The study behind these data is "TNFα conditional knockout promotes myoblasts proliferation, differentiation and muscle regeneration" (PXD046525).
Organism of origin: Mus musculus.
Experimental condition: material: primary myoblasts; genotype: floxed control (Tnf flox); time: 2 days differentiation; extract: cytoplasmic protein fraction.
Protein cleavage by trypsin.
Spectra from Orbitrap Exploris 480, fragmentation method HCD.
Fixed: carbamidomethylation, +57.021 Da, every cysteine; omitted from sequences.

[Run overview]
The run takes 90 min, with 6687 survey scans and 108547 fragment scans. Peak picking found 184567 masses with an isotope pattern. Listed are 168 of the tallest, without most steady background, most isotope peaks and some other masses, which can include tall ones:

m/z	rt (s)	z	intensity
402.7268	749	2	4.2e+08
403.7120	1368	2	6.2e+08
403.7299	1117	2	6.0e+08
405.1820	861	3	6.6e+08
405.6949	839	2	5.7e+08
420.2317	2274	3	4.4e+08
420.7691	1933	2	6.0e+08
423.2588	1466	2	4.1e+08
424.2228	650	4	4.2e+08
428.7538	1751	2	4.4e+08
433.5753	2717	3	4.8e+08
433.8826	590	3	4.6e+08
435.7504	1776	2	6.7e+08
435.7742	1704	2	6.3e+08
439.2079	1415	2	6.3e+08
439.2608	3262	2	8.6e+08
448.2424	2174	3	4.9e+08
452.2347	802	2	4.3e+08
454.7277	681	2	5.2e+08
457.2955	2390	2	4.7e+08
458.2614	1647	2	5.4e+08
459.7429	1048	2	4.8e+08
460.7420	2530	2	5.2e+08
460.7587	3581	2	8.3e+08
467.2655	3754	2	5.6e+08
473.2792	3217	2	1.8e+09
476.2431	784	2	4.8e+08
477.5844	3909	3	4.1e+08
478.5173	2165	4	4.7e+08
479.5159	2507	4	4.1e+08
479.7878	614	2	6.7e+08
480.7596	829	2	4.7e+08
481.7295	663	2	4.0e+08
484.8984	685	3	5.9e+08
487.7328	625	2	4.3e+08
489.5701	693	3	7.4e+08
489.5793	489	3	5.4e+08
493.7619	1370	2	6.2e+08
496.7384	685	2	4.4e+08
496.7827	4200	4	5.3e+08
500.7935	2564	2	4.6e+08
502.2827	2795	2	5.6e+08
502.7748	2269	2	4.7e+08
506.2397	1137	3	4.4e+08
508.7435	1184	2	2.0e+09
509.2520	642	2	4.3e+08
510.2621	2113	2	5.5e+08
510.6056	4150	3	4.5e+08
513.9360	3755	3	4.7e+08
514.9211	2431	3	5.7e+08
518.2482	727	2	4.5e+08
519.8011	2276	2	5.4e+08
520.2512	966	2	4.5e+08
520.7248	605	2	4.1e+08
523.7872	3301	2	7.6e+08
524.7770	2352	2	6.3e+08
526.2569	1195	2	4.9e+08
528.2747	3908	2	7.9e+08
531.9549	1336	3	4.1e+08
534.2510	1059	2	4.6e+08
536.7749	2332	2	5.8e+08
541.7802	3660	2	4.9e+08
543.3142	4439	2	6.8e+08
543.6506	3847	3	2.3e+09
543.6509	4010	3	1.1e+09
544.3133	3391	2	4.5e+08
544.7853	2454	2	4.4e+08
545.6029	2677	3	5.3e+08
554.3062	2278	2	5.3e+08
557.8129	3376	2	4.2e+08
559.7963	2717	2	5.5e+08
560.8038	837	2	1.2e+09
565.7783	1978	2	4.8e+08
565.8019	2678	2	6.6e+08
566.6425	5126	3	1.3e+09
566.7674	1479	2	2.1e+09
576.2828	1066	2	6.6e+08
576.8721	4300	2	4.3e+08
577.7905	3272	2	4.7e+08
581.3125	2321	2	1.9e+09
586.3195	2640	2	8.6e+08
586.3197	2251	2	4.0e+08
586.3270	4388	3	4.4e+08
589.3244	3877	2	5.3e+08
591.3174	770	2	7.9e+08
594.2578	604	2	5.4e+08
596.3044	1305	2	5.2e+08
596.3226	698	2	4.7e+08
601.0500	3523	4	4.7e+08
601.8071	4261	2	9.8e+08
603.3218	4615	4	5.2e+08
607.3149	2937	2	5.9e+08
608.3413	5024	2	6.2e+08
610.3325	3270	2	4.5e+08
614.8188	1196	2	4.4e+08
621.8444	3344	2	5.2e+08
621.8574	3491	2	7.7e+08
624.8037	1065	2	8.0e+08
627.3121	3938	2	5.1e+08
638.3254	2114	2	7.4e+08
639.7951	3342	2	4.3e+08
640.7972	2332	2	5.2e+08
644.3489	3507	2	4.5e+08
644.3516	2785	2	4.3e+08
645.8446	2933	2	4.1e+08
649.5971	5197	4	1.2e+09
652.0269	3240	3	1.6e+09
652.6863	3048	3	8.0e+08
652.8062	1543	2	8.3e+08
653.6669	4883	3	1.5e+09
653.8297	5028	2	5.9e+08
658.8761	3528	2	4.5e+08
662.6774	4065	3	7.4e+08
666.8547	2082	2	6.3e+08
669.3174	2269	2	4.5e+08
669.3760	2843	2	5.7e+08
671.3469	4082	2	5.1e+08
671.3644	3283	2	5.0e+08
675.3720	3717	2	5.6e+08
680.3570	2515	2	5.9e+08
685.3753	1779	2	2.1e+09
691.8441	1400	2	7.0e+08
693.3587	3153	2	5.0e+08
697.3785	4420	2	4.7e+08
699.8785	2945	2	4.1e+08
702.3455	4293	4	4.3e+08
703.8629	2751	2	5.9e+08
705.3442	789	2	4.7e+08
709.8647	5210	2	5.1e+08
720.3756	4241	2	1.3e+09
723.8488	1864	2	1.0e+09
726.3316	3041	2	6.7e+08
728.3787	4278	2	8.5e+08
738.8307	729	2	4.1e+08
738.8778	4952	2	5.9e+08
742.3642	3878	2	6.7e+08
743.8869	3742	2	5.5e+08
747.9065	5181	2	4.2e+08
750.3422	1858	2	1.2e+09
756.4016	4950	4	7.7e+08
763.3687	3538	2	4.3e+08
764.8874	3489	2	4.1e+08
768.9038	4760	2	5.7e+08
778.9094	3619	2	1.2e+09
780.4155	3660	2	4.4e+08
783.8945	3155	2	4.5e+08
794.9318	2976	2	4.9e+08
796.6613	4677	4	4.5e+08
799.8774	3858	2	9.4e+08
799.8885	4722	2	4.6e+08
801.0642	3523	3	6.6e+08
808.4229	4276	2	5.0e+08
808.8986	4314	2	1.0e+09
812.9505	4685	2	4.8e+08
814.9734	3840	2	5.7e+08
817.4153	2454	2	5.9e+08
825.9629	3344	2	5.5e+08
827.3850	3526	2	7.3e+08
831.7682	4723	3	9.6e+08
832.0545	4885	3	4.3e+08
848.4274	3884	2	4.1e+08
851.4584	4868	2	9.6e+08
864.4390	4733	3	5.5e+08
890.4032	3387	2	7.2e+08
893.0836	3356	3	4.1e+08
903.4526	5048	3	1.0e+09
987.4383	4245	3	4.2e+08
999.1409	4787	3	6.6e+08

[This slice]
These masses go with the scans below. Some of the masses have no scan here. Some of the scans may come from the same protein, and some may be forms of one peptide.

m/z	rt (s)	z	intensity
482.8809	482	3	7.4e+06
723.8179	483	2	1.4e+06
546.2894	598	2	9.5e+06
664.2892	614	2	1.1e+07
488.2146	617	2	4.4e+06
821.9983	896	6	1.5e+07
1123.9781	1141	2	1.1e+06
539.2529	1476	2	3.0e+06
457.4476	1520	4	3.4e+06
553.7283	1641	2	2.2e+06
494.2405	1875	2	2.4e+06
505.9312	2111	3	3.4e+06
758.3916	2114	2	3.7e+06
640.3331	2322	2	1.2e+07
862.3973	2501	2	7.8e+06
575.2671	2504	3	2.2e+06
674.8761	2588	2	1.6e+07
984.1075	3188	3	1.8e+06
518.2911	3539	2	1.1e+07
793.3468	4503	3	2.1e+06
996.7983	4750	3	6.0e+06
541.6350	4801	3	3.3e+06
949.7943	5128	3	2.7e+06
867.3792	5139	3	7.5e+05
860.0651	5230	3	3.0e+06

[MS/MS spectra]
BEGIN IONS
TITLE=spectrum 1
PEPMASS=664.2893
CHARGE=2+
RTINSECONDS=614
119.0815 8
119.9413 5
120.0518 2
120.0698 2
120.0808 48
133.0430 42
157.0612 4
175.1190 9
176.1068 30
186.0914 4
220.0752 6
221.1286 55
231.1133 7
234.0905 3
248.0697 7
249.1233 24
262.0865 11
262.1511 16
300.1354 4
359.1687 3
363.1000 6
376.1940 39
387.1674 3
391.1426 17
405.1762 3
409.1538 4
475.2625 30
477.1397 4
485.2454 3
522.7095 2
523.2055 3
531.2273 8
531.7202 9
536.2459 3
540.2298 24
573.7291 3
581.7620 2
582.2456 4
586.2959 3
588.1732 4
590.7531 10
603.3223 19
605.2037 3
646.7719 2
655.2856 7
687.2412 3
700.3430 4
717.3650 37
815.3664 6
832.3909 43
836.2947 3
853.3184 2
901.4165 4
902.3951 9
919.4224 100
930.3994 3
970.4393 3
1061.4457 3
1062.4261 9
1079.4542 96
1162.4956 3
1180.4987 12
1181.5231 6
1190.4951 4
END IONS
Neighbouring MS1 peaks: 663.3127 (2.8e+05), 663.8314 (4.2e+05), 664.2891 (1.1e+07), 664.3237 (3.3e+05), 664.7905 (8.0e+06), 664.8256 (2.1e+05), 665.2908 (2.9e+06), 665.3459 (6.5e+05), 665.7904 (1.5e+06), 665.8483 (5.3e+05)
Peak annotations: y1 at 175.1190, y2 at 262.1511, y3 at 376.1940, y4 at 475.2625, y5 at 603.3223, y6 at 717.3650, y7 at 832.3909, y8 at 919.4224, y9 at 1079.4542, y9 2+ at 540.2298, y10 at 1180.4987, y10 2+ at 590.7531, b2 at 249.1233, b3 at 409.1538, b7 at 853.3184, y3-NH3 at 359.1687, y5-NH3 at 586.2959, y6-NH3 at 700.3430, y7-NH3 at 815.3664, y8-H2O at 901.4165, y8-NH3 at 902.3951, y9-H2O at 1061.4457, y9-NH3 at 1062.4261, y9-H2O 2+ at 531.2273, y9-NH3 2+ at 531.7202, y10-H2O at 1162.4956, y10-NH3 2+ at 582.2456, b2-H2O at 231.1133, b3-H2O at 391.1426, b7-NH3 at 836.2947, a2 at 221.1286, precursor-H2O 2+ at 655.2856, internal-CS-CO at 220.0752, internal-TC-CO at 234.0905, internal-CS at 248.0697, internal-TC at 262.0865, internal-CSD at 363.1000, internal-CSDN at 477.1397, imm. F at 120.0808, imm. C(cam) at 133.0430
Suggested sequence: FTCSDNQVNSR, 0.99

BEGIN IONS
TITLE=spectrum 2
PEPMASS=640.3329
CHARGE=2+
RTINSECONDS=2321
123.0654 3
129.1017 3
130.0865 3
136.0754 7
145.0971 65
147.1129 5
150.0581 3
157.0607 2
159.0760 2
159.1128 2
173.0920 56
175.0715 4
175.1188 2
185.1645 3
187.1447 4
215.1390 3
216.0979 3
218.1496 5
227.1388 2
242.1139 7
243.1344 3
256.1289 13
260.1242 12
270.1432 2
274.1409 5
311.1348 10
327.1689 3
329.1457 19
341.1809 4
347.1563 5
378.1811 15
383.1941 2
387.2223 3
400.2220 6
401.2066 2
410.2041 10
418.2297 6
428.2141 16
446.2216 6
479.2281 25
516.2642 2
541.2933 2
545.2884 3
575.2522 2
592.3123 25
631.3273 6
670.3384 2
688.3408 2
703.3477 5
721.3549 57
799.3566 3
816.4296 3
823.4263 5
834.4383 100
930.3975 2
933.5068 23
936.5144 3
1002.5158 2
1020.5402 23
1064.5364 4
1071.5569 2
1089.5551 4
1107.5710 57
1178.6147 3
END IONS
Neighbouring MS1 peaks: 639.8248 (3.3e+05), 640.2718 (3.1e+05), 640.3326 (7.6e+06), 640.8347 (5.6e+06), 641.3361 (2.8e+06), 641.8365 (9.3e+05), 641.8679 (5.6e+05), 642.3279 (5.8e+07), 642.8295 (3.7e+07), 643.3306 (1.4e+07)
Peak annotations: y1 at 147.1129, y2 at 218.1496, y3 at 378.1811, y4 at 479.2281, y5 at 592.3123, y6 at 721.3549, y7 at 834.4383, y8 at 933.5068, y9 at 1020.5402, y10 at 1107.5710, y11 at 1178.6147, b2 at 173.0920, b3 at 260.1242, b4 at 347.1563, b5 at 446.2216, y1-H2O at 129.1017, y1-NH3 at 130.0865, y6-H2O at 703.3477, y7-H2O at 816.4296, y10-H2O at 1089.5551, y10-H2O 2+ at 545.2884, b3-H2O at 242.1139, b4-H2O at 329.1457, b5-H2O at 428.2141, b6-H2O at 541.2933, b7-H2O at 670.3384, a2 at 145.0971, a5 at 418.2297, precursor-H2O 2+ at 631.3273, internal-SS-H2O at 157.0607, internal-AS at 159.0760, internal-SS at 175.0715, internal-LT-CO at 187.1447, internal-LT at 215.1390, internal-IE at 243.1344, internal-SSV-H2O at 256.1289, internal-SSV at 274.1409, internal-SSVI at 387.2223
Suggested sequence: TASSVIELTCAK, 0.99

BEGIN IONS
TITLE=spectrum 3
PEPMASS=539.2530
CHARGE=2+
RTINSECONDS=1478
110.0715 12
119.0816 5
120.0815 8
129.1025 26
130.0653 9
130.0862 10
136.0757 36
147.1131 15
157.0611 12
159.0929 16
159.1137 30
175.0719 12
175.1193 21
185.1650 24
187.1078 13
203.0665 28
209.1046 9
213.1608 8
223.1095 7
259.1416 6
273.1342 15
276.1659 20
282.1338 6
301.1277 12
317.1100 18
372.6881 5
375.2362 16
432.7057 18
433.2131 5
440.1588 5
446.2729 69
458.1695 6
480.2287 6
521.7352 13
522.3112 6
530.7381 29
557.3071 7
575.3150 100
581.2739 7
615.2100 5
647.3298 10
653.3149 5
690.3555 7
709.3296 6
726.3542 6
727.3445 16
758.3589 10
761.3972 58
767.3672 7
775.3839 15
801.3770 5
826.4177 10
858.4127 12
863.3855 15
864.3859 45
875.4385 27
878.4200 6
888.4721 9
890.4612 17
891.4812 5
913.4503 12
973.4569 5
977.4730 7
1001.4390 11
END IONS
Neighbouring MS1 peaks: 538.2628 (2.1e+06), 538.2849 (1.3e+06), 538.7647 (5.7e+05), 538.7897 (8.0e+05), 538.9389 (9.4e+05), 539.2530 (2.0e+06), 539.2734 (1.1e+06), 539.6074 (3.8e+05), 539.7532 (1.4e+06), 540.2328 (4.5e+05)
Peak annotations: y1 at 175.1193, y2 at 276.1659, y3 at 375.2362, y4 at 446.2729, y5 at 575.3150, y6 at 761.3972, y7 at 875.4385, b2 at 203.0665, b3 at 317.1100, y2-NH3 at 259.1416, y5-H2O at 557.3071, y6-NH3 2+ at 372.6881, y7-NH3 at 858.4127, b5-NH3 at 615.2100, a2 at 175.0719, precursor-NH3 2+ at 530.7381, internal-NW-CO at 273.1342, internal-NW at 301.1277, imm. W at 159.0929
Suggested sequence: SDNWEAVTR, 0.99

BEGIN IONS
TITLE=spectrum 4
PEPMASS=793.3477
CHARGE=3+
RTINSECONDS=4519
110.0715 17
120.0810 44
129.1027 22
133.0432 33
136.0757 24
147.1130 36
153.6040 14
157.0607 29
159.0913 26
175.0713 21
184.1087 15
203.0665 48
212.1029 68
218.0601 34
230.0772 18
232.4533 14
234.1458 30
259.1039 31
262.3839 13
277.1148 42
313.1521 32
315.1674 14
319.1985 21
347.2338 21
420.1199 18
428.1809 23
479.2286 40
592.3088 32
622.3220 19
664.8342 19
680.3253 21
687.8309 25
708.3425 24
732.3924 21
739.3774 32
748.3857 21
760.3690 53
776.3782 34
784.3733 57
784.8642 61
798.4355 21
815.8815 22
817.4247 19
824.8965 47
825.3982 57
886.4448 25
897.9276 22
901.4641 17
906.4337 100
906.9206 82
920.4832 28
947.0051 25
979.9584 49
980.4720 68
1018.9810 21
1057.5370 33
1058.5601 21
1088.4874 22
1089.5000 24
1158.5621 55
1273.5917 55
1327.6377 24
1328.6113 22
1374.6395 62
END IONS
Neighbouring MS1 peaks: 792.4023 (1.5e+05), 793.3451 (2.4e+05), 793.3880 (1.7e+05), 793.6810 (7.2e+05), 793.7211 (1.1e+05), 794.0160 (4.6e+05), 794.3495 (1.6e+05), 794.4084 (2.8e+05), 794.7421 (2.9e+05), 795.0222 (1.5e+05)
Peak annotations: y1 at 147.1130, y2 at 234.1458, y3 at 347.2338, y9 at 920.4832, y10 at 1057.5370, y11 2+ at 622.3220, y13 2+ at 760.3690, y14 2+ at 824.8965, y15 2+ at 906.4337, y16 2+ at 979.9584, y18 2+ at 1088.4874, b2 at 203.0665, b4 at 420.1199, y1-H2O at 129.1027, y14-H2O 2+ at 815.8815, y15-NH3 2+ at 897.9276, a2 at 175.0713, internal-TAAA at 315.1674, imm. H at 110.0715, imm. F at 120.0810, imm. C(cam) at 133.0432, imm. Y at 136.0757, imm. W at 159.0913, y14 2+ isotope at 825.3982
Suggested sequence: SDGCFYEFEWHTAAACVLSK, 0.99

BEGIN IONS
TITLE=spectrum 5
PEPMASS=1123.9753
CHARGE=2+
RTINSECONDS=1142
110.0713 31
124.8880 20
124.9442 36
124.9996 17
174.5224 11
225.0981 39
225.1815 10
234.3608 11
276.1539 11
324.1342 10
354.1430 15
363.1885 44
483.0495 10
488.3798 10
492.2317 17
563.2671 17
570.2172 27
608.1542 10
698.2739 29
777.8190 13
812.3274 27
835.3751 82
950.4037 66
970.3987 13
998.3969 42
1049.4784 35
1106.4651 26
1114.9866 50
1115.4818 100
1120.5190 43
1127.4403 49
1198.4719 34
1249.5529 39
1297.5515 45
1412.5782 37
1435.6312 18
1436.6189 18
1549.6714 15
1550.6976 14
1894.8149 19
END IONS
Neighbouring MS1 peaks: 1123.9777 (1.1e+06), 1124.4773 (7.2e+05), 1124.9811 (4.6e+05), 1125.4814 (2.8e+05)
Peak annotations: y2 at 276.1539, y3 at 363.1885, y4 at 492.2317, y5 at 563.2671, y8 at 835.3751, y9 at 950.4037, y10 at 1049.4784, y11 at 1120.5190, y12 at 1249.5529, y13 at 1435.6312, y14 at 1549.6714, b2 at 225.0981, b3 at 354.1430, b5 at 570.2172, b6 at 698.2739, b7 at 812.3274, b8 at 998.3969, b9 at 1127.4403, b10 at 1198.4719, b11 at 1297.5515, b12 at 1412.5782, a8 at 970.3987, precursor-H2O 2+ at 1114.9866, precursor-NH3 2+ at 1115.4818, imm. H at 110.0713
Suggested sequence: HSESEQNWEAVDGSQAESEK, 0.99

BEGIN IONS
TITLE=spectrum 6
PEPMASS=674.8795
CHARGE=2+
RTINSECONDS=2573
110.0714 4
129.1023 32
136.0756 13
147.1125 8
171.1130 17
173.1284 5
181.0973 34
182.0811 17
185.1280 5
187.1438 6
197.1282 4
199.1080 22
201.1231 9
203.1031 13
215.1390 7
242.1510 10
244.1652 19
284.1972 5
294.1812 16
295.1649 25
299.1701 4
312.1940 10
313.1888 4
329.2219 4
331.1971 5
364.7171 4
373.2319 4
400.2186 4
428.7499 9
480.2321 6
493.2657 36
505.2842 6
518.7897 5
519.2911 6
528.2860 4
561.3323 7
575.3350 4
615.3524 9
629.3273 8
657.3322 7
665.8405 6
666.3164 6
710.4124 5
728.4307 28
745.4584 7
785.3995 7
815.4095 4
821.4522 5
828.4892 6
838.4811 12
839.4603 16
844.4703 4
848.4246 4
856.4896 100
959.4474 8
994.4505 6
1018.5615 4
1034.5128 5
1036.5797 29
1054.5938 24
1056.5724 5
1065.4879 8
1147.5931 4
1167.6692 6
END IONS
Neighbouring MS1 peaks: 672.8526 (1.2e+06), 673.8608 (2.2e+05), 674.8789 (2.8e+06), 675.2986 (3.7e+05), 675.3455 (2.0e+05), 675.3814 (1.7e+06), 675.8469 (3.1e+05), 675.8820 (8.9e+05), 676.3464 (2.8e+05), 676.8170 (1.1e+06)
Peak annotations: y1 at 182.0811, y2 at 295.1649, y4 at 493.2657, b3 at 329.2219, b6 at 615.3524, b7 at 728.4307, b7 2+ at 364.7171, b8 at 856.4896, b8 2+ at 428.7499, b10 at 1054.5938, b11 at 1167.6692, b3-NH3 at 312.1940, b6-H2O 2+ at 299.1701, b7-H2O at 710.4124, b8-H2O at 838.4811, b8-NH3 at 839.4603, b10-H2O at 1036.5797, b10-H2O 2+ at 518.7897, b10-NH3 2+ at 519.2911, b11-H2O 2+ at 575.3350, a8 at 828.4892, internal-PT-CO at 171.1130, internal-VT-CO at 173.1284, internal-PT-H2O at 181.0973, internal-TL-CO at 187.1438, internal-TL-H2O at 197.1282, internal-PT at 199.1080, internal-VT at 201.1231, internal-TL at 215.1390, internal-LQ at 242.1510, internal-QGTL at 400.2186, imm. Y at 136.0756
Suggested sequence: KVTQGTLQPTLY, 0.99

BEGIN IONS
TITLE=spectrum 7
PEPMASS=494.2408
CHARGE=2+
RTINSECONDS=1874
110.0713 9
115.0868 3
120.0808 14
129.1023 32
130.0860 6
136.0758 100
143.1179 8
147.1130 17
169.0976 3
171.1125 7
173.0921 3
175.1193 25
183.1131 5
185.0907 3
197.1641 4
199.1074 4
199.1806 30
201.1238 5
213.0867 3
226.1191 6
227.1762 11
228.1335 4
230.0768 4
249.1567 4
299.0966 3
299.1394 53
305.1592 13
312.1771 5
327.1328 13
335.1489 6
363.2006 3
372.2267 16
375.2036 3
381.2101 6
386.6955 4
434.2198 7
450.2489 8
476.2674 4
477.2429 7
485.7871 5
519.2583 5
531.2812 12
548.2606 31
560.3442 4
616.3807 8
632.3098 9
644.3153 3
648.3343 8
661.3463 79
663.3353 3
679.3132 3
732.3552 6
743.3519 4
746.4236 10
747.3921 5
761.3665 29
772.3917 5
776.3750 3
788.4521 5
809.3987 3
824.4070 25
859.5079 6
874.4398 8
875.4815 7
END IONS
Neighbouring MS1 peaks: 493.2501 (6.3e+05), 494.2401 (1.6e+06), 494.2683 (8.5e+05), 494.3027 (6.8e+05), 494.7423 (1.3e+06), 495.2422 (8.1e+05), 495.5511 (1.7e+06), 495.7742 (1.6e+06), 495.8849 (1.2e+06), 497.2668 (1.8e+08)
Peak annotations: y1 at 175.1193, y2 at 335.1489, y3 at 434.2198, y4 at 548.2606, y5 at 661.3463, y6 at 824.4070, b2 at 327.1328, y5-NH3 at 644.3153, a2 at 299.1394, internal-LN at 228.1335, imm. Y at 136.0758
Suggested sequence: YYLNVCR, 0.99

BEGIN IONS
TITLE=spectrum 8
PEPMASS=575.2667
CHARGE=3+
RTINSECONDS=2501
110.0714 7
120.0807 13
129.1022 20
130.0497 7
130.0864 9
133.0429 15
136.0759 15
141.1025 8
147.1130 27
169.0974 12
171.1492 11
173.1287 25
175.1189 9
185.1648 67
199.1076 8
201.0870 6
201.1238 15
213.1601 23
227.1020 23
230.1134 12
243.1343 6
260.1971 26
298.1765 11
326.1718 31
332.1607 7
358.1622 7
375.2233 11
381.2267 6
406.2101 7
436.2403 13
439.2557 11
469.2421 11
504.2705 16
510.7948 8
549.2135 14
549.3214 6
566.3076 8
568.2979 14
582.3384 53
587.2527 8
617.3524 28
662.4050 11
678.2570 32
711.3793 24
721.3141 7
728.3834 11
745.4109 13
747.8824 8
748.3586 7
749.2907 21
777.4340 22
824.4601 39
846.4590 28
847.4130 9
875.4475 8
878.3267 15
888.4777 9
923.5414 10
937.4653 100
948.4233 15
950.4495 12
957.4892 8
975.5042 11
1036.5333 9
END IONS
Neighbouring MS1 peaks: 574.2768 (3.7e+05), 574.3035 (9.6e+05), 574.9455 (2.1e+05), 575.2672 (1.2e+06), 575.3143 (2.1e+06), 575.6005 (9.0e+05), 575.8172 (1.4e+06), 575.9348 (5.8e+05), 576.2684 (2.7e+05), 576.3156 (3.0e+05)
Peak annotations: y1 at 147.1130, y2 at 260.1971, y3 at 375.2233, y4 at 504.2705, y5 at 617.3524, y6 at 745.4109, y7 at 846.4590, y8 at 975.5042, b2 at 169.0974, b3 at 332.1607, b5 at 549.2135, b6 at 678.2570, b7 at 749.2907, y1-H2O at 129.1022, y1-NH3 at 130.0864, y6-NH3 at 728.3834, y8-H2O at 957.4892, a2 at 141.1025, internal-IED at 358.1622, imm. C(cam) at 133.0429, imm. Y at 136.0759
Suggested sequence: PAYGCEAETQIEDIK, 0.99

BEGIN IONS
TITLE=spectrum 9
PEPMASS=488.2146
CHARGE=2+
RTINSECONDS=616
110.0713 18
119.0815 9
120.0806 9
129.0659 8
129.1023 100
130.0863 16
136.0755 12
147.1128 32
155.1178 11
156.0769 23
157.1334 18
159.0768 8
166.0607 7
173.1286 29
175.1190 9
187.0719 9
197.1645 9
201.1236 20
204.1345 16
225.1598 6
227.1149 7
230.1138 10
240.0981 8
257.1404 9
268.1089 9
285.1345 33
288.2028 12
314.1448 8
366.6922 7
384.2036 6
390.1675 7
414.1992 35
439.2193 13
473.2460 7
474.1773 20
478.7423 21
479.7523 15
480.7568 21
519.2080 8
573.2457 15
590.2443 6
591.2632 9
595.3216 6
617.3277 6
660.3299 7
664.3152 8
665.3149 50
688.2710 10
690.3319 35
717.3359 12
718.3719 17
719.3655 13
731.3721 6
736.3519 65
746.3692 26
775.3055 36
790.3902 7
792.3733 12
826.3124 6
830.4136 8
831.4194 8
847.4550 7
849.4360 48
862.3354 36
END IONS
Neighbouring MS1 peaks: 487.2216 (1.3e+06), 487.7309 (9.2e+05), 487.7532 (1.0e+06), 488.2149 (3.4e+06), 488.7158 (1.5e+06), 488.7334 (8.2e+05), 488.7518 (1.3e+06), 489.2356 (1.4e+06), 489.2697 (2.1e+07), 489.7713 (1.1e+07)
Peak annotations: y1 at 156.0769, y2 at 227.1149, y3 at 314.1448, y4 at 474.1773, y5 at 573.2457, y6 at 688.2710, y7 at 775.3055, y8 at 862.3354, b2 at 201.1236, a2 at 173.1286, imm. H at 110.0713
Suggested sequence: LSSDVCSAH, 0.99

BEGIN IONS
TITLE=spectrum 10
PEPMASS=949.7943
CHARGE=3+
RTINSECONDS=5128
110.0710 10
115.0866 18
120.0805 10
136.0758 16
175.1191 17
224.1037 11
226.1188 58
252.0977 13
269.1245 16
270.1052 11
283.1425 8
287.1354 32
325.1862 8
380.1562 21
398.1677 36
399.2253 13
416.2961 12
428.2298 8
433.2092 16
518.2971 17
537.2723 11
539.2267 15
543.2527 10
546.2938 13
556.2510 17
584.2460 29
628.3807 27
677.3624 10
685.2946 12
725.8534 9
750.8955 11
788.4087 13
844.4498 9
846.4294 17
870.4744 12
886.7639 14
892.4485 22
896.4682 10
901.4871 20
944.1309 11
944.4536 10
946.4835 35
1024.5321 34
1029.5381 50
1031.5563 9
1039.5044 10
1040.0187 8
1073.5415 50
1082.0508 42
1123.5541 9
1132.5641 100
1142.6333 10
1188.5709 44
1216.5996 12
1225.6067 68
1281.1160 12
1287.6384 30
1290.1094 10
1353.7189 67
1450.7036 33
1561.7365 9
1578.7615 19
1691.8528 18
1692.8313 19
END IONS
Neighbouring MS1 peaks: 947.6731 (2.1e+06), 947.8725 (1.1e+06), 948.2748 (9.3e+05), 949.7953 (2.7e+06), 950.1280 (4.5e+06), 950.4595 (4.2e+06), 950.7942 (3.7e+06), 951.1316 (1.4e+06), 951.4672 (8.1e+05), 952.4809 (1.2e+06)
Peak annotations: y1 at 175.1191, y3 at 416.2961, y5 at 628.3807, y6 at 788.4087, y7 at 901.4871, y9 at 1073.5415, y9 2+ at 537.2723, y10 at 1188.5709, y11 at 1287.6384, y12 at 1450.7036, y12 2+ at 725.8534, y13 at 1578.7615, y14 at 1691.8528, y14 2+ at 846.4294, y16 2+ at 946.4835, y18 2+ at 1024.5321, y19 2+ at 1082.0508, y20 2+ at 1132.5641, y21 2+ at 1225.6067, y23 3+ at 892.4485, b3 at 270.1052, b4 at 398.1677, b5 at 584.2460, b6 at 685.2946, y13-NH3 at 1561.7365, y20-H2O 2+ at 1123.5541, y21-H2O 2+ at 1216.5996, y22-NH3 2+ at 1281.1160, b3-H2O at 252.0977, b4-H2O at 380.1562, a5 at 556.2510, internal-PQ at 226.1188, internal-GPQ at 283.1425, imm. Y at 136.0758
Suggested sequence: DGPQWTDGVTVLQYVDGDLCPDKIR, 0.99

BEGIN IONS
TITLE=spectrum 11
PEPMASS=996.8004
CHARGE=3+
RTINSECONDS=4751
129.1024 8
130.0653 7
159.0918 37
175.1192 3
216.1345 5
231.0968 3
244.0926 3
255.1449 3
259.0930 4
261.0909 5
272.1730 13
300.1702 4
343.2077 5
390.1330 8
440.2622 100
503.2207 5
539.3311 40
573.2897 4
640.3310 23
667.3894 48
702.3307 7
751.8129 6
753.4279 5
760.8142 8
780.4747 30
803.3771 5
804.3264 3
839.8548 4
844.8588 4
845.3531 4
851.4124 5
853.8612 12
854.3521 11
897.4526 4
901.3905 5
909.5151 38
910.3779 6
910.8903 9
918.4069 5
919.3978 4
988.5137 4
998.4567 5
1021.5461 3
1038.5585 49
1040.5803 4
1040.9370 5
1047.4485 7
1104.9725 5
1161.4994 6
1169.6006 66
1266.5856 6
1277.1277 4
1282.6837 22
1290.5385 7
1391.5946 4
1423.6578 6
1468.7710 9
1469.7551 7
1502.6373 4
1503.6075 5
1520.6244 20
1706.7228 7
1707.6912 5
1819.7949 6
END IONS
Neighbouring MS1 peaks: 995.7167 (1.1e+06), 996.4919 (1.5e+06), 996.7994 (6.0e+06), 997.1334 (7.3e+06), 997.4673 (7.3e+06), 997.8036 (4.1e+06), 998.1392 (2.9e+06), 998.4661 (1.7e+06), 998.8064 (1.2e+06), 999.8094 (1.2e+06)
Peak annotations: y1 at 175.1192, y2 at 272.1730, y3 at 343.2077, y4 at 440.2622, y5 at 539.3311, y6 at 667.3894, y7 at 780.4747, y8 at 909.5151, y9 at 1038.5585, y10 at 1169.6006, y11 at 1282.6837, y12 at 1468.7710, b5 at 573.2897, b6 at 702.3307, b7 at 803.3771, b8 at 918.4069, b9 at 1047.4485, b10 at 1161.4994, b11 at 1290.5385, b12 at 1391.5946, b13 at 1520.6244, b13 2+ at 760.8142, b14 at 1706.7228, b14 2+ at 853.8612, b15 at 1819.7949, b18 2+ at 1104.9725, y2-NH3 at 255.1449, b8-NH3 at 901.3905, b13-NH3 at 1503.6075, b13-H2O 2+ at 751.8129, b14-H2O 2+ at 844.8588, b14-NH3 2+ at 845.3531, internal-SK at 216.1345, internal-ET at 231.0968, internal-EN at 244.0926, internal-EE at 259.0930, internal-ME at 261.0909, internal-WL at 300.1702, internal-MEE at 390.1330, internal-LMEE at 503.2207, imm. W at 159.0918
Suggested sequence: VSKEEETDENETEWLMEEIQVPAPR, 0.99

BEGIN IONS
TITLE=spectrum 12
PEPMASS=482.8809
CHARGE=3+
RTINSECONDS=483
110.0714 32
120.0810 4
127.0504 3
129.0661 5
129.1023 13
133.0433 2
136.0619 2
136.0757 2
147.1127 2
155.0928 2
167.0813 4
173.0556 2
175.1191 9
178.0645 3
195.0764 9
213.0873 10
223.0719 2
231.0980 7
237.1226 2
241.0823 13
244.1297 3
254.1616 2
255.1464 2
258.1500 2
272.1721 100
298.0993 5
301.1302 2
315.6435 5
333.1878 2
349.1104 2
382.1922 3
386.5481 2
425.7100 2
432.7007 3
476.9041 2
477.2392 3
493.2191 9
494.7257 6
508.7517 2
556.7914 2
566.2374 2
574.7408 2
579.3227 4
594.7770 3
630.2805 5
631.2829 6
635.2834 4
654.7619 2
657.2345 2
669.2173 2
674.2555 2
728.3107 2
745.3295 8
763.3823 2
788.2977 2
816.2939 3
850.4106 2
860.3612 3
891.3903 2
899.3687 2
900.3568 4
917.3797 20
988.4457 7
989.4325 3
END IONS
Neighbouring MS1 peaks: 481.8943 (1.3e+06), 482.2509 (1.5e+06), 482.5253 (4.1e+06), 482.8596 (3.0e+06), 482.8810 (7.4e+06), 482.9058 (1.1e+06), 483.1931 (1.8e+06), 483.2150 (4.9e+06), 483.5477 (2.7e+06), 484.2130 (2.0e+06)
Peak annotations: y1 at 175.1191, y2 at 272.1721, y4 2+ at 258.1500, y8 2+ at 508.7517, y10 2+ at 594.7770, y2-H2O at 254.1616, y2-NH3 at 255.1464, b2-H2O at 241.0823, a2 at 231.0980, imm. C(cam) at 133.0433
Suggested sequence: EEGDNCQVKDPR, 0.90
Further peaks fit a co-eluting peptide: HCCPGGFHCSAR (3+), giving b2 at 298.0993, y3 at 333.1878, y4 at 493.2191, y5 at 630.2805, b7 at 816.2939, y8 at 891.3903, y9 at 988.4457

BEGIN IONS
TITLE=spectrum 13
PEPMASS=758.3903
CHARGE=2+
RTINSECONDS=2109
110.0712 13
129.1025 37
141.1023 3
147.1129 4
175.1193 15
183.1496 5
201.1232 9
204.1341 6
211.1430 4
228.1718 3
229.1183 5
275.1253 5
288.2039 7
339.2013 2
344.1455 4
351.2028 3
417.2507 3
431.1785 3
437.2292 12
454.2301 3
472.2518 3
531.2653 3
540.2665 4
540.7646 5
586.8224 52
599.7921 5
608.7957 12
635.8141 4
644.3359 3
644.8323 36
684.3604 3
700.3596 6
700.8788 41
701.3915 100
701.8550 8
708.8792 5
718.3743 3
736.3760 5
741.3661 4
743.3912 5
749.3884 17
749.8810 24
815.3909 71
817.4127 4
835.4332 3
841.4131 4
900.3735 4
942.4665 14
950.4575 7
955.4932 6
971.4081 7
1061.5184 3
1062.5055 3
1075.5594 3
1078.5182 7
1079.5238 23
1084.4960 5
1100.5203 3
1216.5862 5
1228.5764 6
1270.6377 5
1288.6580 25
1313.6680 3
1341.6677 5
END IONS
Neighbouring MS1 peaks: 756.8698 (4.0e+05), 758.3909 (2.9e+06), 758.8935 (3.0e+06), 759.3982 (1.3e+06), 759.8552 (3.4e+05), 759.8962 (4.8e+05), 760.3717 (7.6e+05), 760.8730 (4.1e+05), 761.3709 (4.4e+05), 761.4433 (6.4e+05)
Peak annotations: y1 at 175.1193, y2 at 288.2039, y6 at 701.3915, y6 2+ at 351.2028, y10 2+ at 586.8224, y11 2+ at 644.3359, y12 2+ at 700.8788, b2 at 229.1183, b3 at 344.1455, b4 at 431.1785, b6 at 700.3596, b7 at 815.3909, b10 at 1100.5203, b11 at 1228.5764, b12 at 1341.6677, y6-NH3 at 684.3604, y8-NH3 at 955.4932, y11-NH3 at 1270.6377, a2 at 201.1232, a12 at 1313.6680, precursor-H2O 2+ at 749.3884, precursor-NH3 2+ at 749.8810, internal-DSLR at 472.2518
Suggested sequence: DIDSLRDPSTQLR, 0.99

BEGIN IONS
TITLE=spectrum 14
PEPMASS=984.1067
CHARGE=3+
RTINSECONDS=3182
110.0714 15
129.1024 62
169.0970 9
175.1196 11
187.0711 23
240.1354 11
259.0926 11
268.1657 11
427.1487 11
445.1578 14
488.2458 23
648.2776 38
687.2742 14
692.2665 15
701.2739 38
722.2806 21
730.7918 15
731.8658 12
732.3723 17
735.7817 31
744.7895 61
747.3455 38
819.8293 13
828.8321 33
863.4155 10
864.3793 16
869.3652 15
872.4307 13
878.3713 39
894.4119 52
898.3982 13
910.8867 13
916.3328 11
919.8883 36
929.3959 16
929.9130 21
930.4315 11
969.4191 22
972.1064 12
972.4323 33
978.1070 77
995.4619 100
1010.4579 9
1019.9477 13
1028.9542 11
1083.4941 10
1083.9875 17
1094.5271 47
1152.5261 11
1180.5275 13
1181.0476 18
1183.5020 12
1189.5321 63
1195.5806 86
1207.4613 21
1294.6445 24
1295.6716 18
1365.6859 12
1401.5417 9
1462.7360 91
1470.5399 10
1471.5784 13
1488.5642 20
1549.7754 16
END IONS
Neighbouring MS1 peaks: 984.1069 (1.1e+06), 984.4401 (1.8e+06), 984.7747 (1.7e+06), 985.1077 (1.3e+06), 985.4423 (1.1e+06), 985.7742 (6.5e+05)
Peak annotations: y1 at 175.1196, y4 at 488.2458, y5 at 648.2776, y6 at 747.3455, y7 at 894.4119, y8 at 995.4619, y9 at 1094.5271, y10 at 1195.5806, y11 at 1294.6445, y12 at 1365.6859, y13 at 1462.7360, y13 2+ at 731.8658, y14 at 1549.7754, y16 2+ at 872.4307, y19 2+ at 1083.4941, y21 2+ at 1189.5321, b2 at 259.0926, b4 at 445.1578, b10 at 1207.4613, b12 at 1401.5417, b12 2+ at 701.2739, b13 at 1488.5642, b13 2+ at 744.7895, b15 2+ at 828.8321, b16 2+ at 878.3713, b19 2+ at 1028.9542, y16-H2O 2+ at 863.4155, y21-H2O 2+ at 1180.5275, b4-H2O at 427.1487, b12-H2O 2+ at 692.2665, b13-H2O 2+ at 735.7817, b15-H2O 2+ at 819.8293, b16-H2O 2+ at 869.3652, b17-H2O 2+ at 919.8883, b18-H2O 2+ at 969.4191, b19-H2O 2+ at 1019.9477, precursor-H2O 3+ at 978.1070, internal-PA at 169.0970, internal-EG at 187.0711, internal-PAV at 268.1657, imm. H at 110.0714, y13 2+ isotope at 732.3723, y19 2+ isotope at 1083.9875
Suggested sequence: EEGEKPDFCN[Deamidated]GHSPAVTVTFVCPSER, 0.98

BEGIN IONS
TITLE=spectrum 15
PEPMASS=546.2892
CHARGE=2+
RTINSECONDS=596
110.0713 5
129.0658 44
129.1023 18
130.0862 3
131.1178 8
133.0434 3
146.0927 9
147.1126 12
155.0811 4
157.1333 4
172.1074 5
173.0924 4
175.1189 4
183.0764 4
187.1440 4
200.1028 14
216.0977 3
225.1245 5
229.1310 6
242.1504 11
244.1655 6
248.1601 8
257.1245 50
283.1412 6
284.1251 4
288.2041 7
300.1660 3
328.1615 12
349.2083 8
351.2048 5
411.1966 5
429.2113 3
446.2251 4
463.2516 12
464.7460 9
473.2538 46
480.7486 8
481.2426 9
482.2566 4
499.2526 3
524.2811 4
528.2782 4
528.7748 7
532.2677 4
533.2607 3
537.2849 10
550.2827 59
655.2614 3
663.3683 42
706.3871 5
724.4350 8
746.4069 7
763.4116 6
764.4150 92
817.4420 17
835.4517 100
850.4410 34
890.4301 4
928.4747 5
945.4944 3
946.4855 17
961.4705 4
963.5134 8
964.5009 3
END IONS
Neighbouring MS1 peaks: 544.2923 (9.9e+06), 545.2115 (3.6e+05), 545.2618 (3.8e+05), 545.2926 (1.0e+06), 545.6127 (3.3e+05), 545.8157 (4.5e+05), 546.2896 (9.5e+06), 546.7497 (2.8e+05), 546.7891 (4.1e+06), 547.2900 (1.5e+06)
Peak annotations: y1 at 147.1126, y2 at 248.1601, y3 at 349.2083, y4 at 463.2516, y5 at 550.2827, y6 at 663.3683, y7 at 764.4150, y8 at 835.4517, y9 at 963.5134, y9 2+ at 482.2566, b2 at 129.0658, b3 at 257.1245, b4 at 328.1615, b5 at 429.2113, y1-H2O at 129.1023, y1-NH3 at 130.0862, y4-NH3 at 446.2251, y5-H2O at 532.2677, y5-NH3 at 533.2607, y7-H2O at 746.4069, y8-H2O at 817.4420, y9-H2O at 945.4944, y9-NH3 at 946.4855, y9-H2O 2+ at 473.2538, b5-H2O at 411.1966, b6-H2O at 524.2811, a3 at 229.1310, a4 at 300.1660, precursor-H2O 2+ at 537.2849, internal-AT-H2O at 155.0811, internal-AQ-CO at 172.1074, internal-AT at 173.0924, internal-AQ at 200.1028, internal-NT at 216.0977
Suggested sequence: GAQATLSNTTK, 0.99

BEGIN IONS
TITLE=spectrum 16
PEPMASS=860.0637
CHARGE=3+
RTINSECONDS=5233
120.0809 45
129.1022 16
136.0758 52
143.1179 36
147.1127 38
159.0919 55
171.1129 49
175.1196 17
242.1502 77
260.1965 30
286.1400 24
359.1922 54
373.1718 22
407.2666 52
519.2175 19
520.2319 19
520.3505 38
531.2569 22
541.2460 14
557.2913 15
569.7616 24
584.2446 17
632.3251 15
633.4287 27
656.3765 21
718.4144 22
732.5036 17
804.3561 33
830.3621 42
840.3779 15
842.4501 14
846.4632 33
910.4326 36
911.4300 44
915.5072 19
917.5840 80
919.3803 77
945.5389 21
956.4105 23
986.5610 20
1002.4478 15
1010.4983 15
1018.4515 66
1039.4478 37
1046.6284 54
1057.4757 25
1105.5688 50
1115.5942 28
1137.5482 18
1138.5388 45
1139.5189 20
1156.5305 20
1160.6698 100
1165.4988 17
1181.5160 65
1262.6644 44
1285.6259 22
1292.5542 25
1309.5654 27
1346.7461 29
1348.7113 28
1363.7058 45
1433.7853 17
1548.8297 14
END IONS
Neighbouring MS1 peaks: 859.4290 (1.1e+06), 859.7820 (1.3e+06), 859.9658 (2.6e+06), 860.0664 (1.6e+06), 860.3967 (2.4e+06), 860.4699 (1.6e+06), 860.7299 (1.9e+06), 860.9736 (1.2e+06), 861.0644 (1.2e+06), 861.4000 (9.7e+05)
Relative to scan 10, this peptide measures about 269.19 Da lighter. Recurring here: that scan's b5. Moved by the same mass: that scan's y5 to 359.1922 (y3 here), y6 to 519.2175 (y4 here), y9 to 804.3561 (y7 here), y10 to 919.3803 (y8 here), y11 to 1018.4515 (y9 here).
Peak annotations: y1 at 147.1127, y3 at 359.1922, y4 at 519.2175, y7 at 804.3561, y8 at 919.3803, y9 at 1018.4515, y10 at 1181.5160, y11 at 1309.5654, b5 at 584.2446, b9 at 956.4105, b11 at 1156.5305, y1-H2O at 129.1022, y11-NH3 at 1292.5542, b10-H2O at 1039.4478, imm. Y at 136.0758, imm. W at 159.0919
Suggested sequence: DGPQWTDGVTVLQYVDGDLCPDK, 0.99
Further peaks fit a co-eluting peptide: GLDSWNEGQVLLFLK (2+), giving b2 at 171.1129, y2 at 260.1965, b3 at 286.1400, b4 at 373.1718, y3 at 407.2666, y4 at 520.3505, y5 at 633.4287, y6 at 732.5036, y8 at 917.5840, y9 at 1046.6284, y10 at 1160.6698, y11 at 1346.7461, y12 at 1433.7853

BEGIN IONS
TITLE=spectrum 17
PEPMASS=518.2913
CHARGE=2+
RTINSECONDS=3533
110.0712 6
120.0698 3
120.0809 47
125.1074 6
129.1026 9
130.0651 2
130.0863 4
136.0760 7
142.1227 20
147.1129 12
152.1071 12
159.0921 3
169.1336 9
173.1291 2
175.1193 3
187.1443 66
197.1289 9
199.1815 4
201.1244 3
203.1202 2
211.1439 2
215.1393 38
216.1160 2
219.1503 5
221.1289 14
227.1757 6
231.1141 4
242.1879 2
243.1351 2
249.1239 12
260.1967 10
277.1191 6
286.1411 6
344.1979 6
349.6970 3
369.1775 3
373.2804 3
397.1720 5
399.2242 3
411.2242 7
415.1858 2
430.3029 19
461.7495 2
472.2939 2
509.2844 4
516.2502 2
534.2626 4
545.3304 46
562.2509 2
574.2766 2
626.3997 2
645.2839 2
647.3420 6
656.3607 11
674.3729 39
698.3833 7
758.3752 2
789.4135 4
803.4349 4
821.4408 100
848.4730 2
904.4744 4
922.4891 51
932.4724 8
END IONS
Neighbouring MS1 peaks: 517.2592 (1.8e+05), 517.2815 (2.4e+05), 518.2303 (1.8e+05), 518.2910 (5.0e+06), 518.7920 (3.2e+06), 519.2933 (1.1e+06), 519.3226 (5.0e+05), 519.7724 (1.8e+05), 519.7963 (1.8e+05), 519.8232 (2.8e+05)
Peak annotations: y1 at 147.1129, y2 at 260.1967, y3 at 373.2804, y4 at 430.3029, y5 at 545.3304, y6 at 674.3729, y7 at 821.4408, y7 2+ at 411.2242, y8 at 922.4891, y8 2+ at 461.7495, b2 at 215.1393, y1-H2O at 129.1026, y1-NH3 at 130.0863, y2-H2O at 242.1879, y6-H2O at 656.3607, y7-H2O at 803.4349, y8-H2O at 904.4744, b2-H2O at 197.1289, b3-H2O at 344.1979, b6-H2O at 645.2839, b7-H2O at 758.3752, a2 at 187.1443, precursor-H2O 2+ at 509.2844, internal-LL-CO at 199.1815, internal-TF-CO at 221.1289, internal-LL at 227.1757, internal-TF-H2O at 231.1141, internal-TF at 249.1239, internal-FE at 277.1191, internal-N[Deamidated]GL at 286.1411, internal-N[Deamidated]GLL at 399.2242, internal-EN[Deamidated]GL at 415.1858, imm. F at 120.0809
Suggested sequence: LTFEN[Deamidated]GLLK, 0.99

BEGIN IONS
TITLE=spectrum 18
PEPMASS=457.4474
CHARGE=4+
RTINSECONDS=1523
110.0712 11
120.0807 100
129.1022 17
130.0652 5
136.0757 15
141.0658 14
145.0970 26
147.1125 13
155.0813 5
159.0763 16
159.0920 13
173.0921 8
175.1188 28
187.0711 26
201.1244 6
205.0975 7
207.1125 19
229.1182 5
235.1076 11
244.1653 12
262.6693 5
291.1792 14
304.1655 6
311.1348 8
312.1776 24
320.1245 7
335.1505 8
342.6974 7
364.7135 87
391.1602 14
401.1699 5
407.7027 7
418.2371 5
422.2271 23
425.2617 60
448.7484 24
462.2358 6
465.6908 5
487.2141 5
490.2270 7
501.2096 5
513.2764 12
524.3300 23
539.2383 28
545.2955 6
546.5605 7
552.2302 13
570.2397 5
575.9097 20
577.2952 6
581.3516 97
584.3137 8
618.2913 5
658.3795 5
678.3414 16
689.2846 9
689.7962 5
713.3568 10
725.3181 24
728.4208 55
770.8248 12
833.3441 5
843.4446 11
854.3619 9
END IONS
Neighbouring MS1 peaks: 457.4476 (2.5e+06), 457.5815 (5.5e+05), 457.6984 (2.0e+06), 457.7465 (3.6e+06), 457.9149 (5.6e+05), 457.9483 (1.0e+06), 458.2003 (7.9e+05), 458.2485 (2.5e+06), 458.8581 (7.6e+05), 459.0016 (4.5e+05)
Peak annotations: y1 at 175.1188, y2 at 335.1505, y4 at 539.2383, y5 at 725.3181, y6 at 854.3619, y10 2+ at 689.2846, y11 2+ at 770.8248, y12 3+ at 552.2302, y13 3+ at 575.9097, b2 at 173.0921, b8 2+ at 487.2141, b2-H2O at 155.0813, a2 at 145.0970, imm. H at 110.0712, imm. F at 120.0807, imm. Y at 136.0757, imm. W at 159.0920
Suggested sequence: TANYDRDHEWGFCR, 0.99
Further peaks fit a co-eluting peptide: GEFGIVHR (2+), giving b2 at 187.0711, y2 at 312.1776, b4 at 391.1602, y4 at 524.3300, y5 at 581.3516, y6 at 728.4208

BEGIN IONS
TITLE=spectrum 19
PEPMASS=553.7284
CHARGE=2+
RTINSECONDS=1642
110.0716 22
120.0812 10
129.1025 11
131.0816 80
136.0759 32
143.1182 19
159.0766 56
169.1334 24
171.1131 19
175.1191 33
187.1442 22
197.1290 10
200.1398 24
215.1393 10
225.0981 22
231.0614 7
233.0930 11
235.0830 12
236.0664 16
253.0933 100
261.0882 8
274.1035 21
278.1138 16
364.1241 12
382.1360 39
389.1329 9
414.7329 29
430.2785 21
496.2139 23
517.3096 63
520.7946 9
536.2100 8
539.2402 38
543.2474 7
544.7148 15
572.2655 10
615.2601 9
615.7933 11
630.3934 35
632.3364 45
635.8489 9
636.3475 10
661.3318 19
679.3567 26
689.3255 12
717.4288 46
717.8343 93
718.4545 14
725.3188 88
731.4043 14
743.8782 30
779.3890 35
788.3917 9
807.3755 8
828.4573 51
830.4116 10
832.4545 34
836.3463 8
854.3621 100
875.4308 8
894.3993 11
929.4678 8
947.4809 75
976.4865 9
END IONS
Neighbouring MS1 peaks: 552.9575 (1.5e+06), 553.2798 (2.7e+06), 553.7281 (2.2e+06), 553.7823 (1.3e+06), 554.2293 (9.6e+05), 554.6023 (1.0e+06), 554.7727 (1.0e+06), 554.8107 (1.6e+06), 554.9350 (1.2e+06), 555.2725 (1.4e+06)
Compared with scan 18, the neutral mass is about 720.32 Da lighter. The peaks in common include scan 18's y1, y4, y5 and y6.
Peak annotations: y1 at 175.1191, y4 at 539.2402, y5 at 725.3188, y6 at 854.3621, y7 2+ at 496.2139, b2 at 253.0933, b3 at 382.1360, y6-H2O at 836.3463, b2-H2O at 235.0830, b3-H2O at 364.1241, a2 at 225.0981, imm. H at 110.0716, imm. F at 120.0812
Suggested sequence: DHEWGFCR, 0.99
Further peaks fit a co-eluting peptide: SADDSLSGVVR (2+), giving b2 at 159.0766, b3 at 274.1035, b4 at 389.1329, y4 at 430.2785, y5 at 517.3096, y6 at 630.3934, y7 at 717.4288, y8 at 832.4545, y9 at 947.4809

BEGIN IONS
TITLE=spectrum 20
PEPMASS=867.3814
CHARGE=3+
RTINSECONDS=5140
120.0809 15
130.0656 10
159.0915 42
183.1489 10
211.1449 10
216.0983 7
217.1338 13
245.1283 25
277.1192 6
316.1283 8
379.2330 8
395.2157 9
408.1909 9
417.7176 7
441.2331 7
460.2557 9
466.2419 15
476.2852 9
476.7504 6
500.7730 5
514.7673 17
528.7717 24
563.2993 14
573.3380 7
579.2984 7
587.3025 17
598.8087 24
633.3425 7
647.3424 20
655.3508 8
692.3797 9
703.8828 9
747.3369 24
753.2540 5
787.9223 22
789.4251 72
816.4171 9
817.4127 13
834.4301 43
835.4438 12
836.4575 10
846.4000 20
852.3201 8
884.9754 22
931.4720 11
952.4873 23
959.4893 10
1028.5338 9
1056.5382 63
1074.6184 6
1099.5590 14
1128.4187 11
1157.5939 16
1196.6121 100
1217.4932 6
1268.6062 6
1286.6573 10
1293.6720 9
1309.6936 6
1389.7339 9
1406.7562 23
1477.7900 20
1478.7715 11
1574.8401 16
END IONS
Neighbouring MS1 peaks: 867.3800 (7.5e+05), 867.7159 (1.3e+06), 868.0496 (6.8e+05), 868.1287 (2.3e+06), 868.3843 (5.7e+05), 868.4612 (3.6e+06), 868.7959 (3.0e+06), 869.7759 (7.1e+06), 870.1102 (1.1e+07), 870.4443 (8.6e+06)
Peak annotations: y5 at 587.3025, y6 at 747.3369, y7 at 846.4000, y8 at 959.4893, y9 at 1056.5382, y9 2+ at 528.7717, y10 at 1157.5939, y10 2+ at 579.2984, b2 at 216.0983, b6 at 753.2540, b7 at 852.3201, b9 at 1128.4187, y11-H2O at 1268.6062, internal-ETPI at 441.2331, imm. F at 120.0809, imm. W at 159.0915
Suggested sequence: TNDCDFVFEWETPIVCPDEVK, 0.99
Further peaks fit a co-eluting peptide: QNHPLPFPPPPALPFYPASVYPR (3+), giving y7 at 789.4251, b7 at 834.4301, y8 at 952.4873, b9 at 1028.5338, y9 at 1099.5590, y10 at 1196.6121, b12 at 1293.6720, y11 at 1309.6936, b13 at 1406.7562, y13 at 1477.7900, y14 at 1574.8401

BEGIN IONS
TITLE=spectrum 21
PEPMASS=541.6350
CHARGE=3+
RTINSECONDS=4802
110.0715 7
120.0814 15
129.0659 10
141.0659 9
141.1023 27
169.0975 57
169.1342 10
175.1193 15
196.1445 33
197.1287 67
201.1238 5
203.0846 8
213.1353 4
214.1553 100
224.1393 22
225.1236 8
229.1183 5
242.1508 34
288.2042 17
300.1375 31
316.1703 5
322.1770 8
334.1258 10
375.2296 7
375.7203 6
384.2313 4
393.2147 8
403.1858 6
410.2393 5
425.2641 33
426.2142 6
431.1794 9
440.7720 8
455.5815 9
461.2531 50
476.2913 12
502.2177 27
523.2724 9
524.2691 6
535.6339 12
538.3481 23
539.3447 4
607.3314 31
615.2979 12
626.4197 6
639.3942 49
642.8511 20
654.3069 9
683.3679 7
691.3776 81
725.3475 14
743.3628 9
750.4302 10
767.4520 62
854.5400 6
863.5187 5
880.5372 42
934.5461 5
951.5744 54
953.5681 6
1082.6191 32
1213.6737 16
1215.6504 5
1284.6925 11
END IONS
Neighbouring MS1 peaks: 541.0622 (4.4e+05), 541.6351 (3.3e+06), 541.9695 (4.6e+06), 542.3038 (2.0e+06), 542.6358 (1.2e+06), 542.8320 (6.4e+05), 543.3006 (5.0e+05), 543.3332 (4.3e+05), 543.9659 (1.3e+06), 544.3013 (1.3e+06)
Peak annotations: y1 at 175.1193, y2 at 288.2042, y3 at 425.2641, y3 2+ at 213.1353, y4 at 538.3481, y5 at 639.3942, y6 at 767.4520, y6 2+ at 384.2313, y7 at 880.5372, y7 2+ at 440.7720, y8 at 951.5744, y8 2+ at 476.2913, y9 at 1082.6191, y10 2+ at 607.3314, y11 at 1284.6925, y11 2+ at 642.8511, y12 2+ at 691.3776, y12 3+ at 461.2531, b2 at 242.1508, b4 at 410.2393, b7 at 743.3628, y6-NH3 at 750.4302, y6-H2O 2+ at 375.2296, y6-NH3 2+ at 375.7203, y7-NH3 at 863.5187, y8-NH3 at 934.5461, b2-H2O at 224.1393, b2-NH3 at 225.1236, b3-NH3 at 322.1770, b4-NH3 at 393.2147, b5-H2O at 523.2724, b6-H2O at 654.3069, b7-H2O at 725.3475, a2 at 214.1553, precursor-H2O 3+ at 535.6339, internal-PA-CO at 141.1023, internal-PA at 169.0975, internal-AM at 203.0846, internal-PAM at 300.1375, internal-MAL at 316.1703, internal-AMM at 334.1258, internal-PAMM at 431.1794, internal-PAMMA at 502.2177, internal-PAMMAL at 615.2979, imm. H at 110.0715
Suggested sequence: QLPAMMALQTLHLR, 0.99

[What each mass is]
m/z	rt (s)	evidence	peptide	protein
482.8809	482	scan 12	EEGDNCQVKDPR	Igf2r
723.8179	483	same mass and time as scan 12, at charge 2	EEGDNCQVKDPR	Igf2r
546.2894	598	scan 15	GAQATLSNTTK	Flii
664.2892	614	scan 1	FTCSDNQVNSR	Igf2r
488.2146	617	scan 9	LSSDVCSAH	Igf2r
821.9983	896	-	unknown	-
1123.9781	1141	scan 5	HSESEQNWEAVDGSQAESEK	Igf2r
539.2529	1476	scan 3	SDNWEAVTR	Igf2r
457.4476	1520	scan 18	TANYDRDHEWGFCR	Igf2r
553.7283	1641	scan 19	DHEWGFCR	Igf2r
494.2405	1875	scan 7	YYLNVCR	Igf2r
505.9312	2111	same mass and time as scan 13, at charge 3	DIDSLRDPSTQLR	Igf2r
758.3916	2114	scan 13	DIDSLRDPSTQLR	Igf2r
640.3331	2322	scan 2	TASSVIELTCAK	Igf2r
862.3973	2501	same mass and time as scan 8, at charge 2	PAYGCEAETQIEDIK	Igf2r
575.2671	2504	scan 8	PAYGCEAETQIEDIK	Igf2r
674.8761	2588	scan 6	KVTQGTLQPTLY	Flii
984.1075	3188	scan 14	EEGEKPDFCN[Deamidated]GHSPAVTVTFVCPSER	Igf2r
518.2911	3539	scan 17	LTFEN[Deamidated]GLLK	Igf2r
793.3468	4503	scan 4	SDGCFYEFEWHTAAACVLSK	Igf2r
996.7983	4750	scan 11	VSKEEETDENETEWLMEEIQVPAPR	Igf2r
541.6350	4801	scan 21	QLPAMMALQTLHLR	Flii
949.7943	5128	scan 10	DGPQWTDGVTVLQYVDGDLCPDKIR	Igf2r
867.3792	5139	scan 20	TNDCDFVFEWETPIVCPDEVK	Igf2r
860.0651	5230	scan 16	DGPQWTDGVTVLQYVDGDLCPDK	Igf2r

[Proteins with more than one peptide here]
- Scans 1, 2, 3, 4, 5, 7, 8, 9, 10, 11, 12, 13, 14, 16, 17, 18, 19 and 20: 18 peptides of Cation-independent mannose-6-phosphate receptor (Igf2r, Q07113). These scans cover residues 209-221, 262-287, 487-506, 596-615, 802-808, 977-991, 1215-1226, 1258-1266, 1295-1303, 1381-1389, 1435-1459, 1467-1477, 1773-1793, 1923-1936, 2080-2091 and 2346-2370 of its 2483 residues.
- Scans 6, 15 and 21: 3 peptides of Protein flightless-1 homolog (Flii, Q9JJ28). These scans cover residues 193-206, 661-671 and 1048-1059 of its 1271 residues.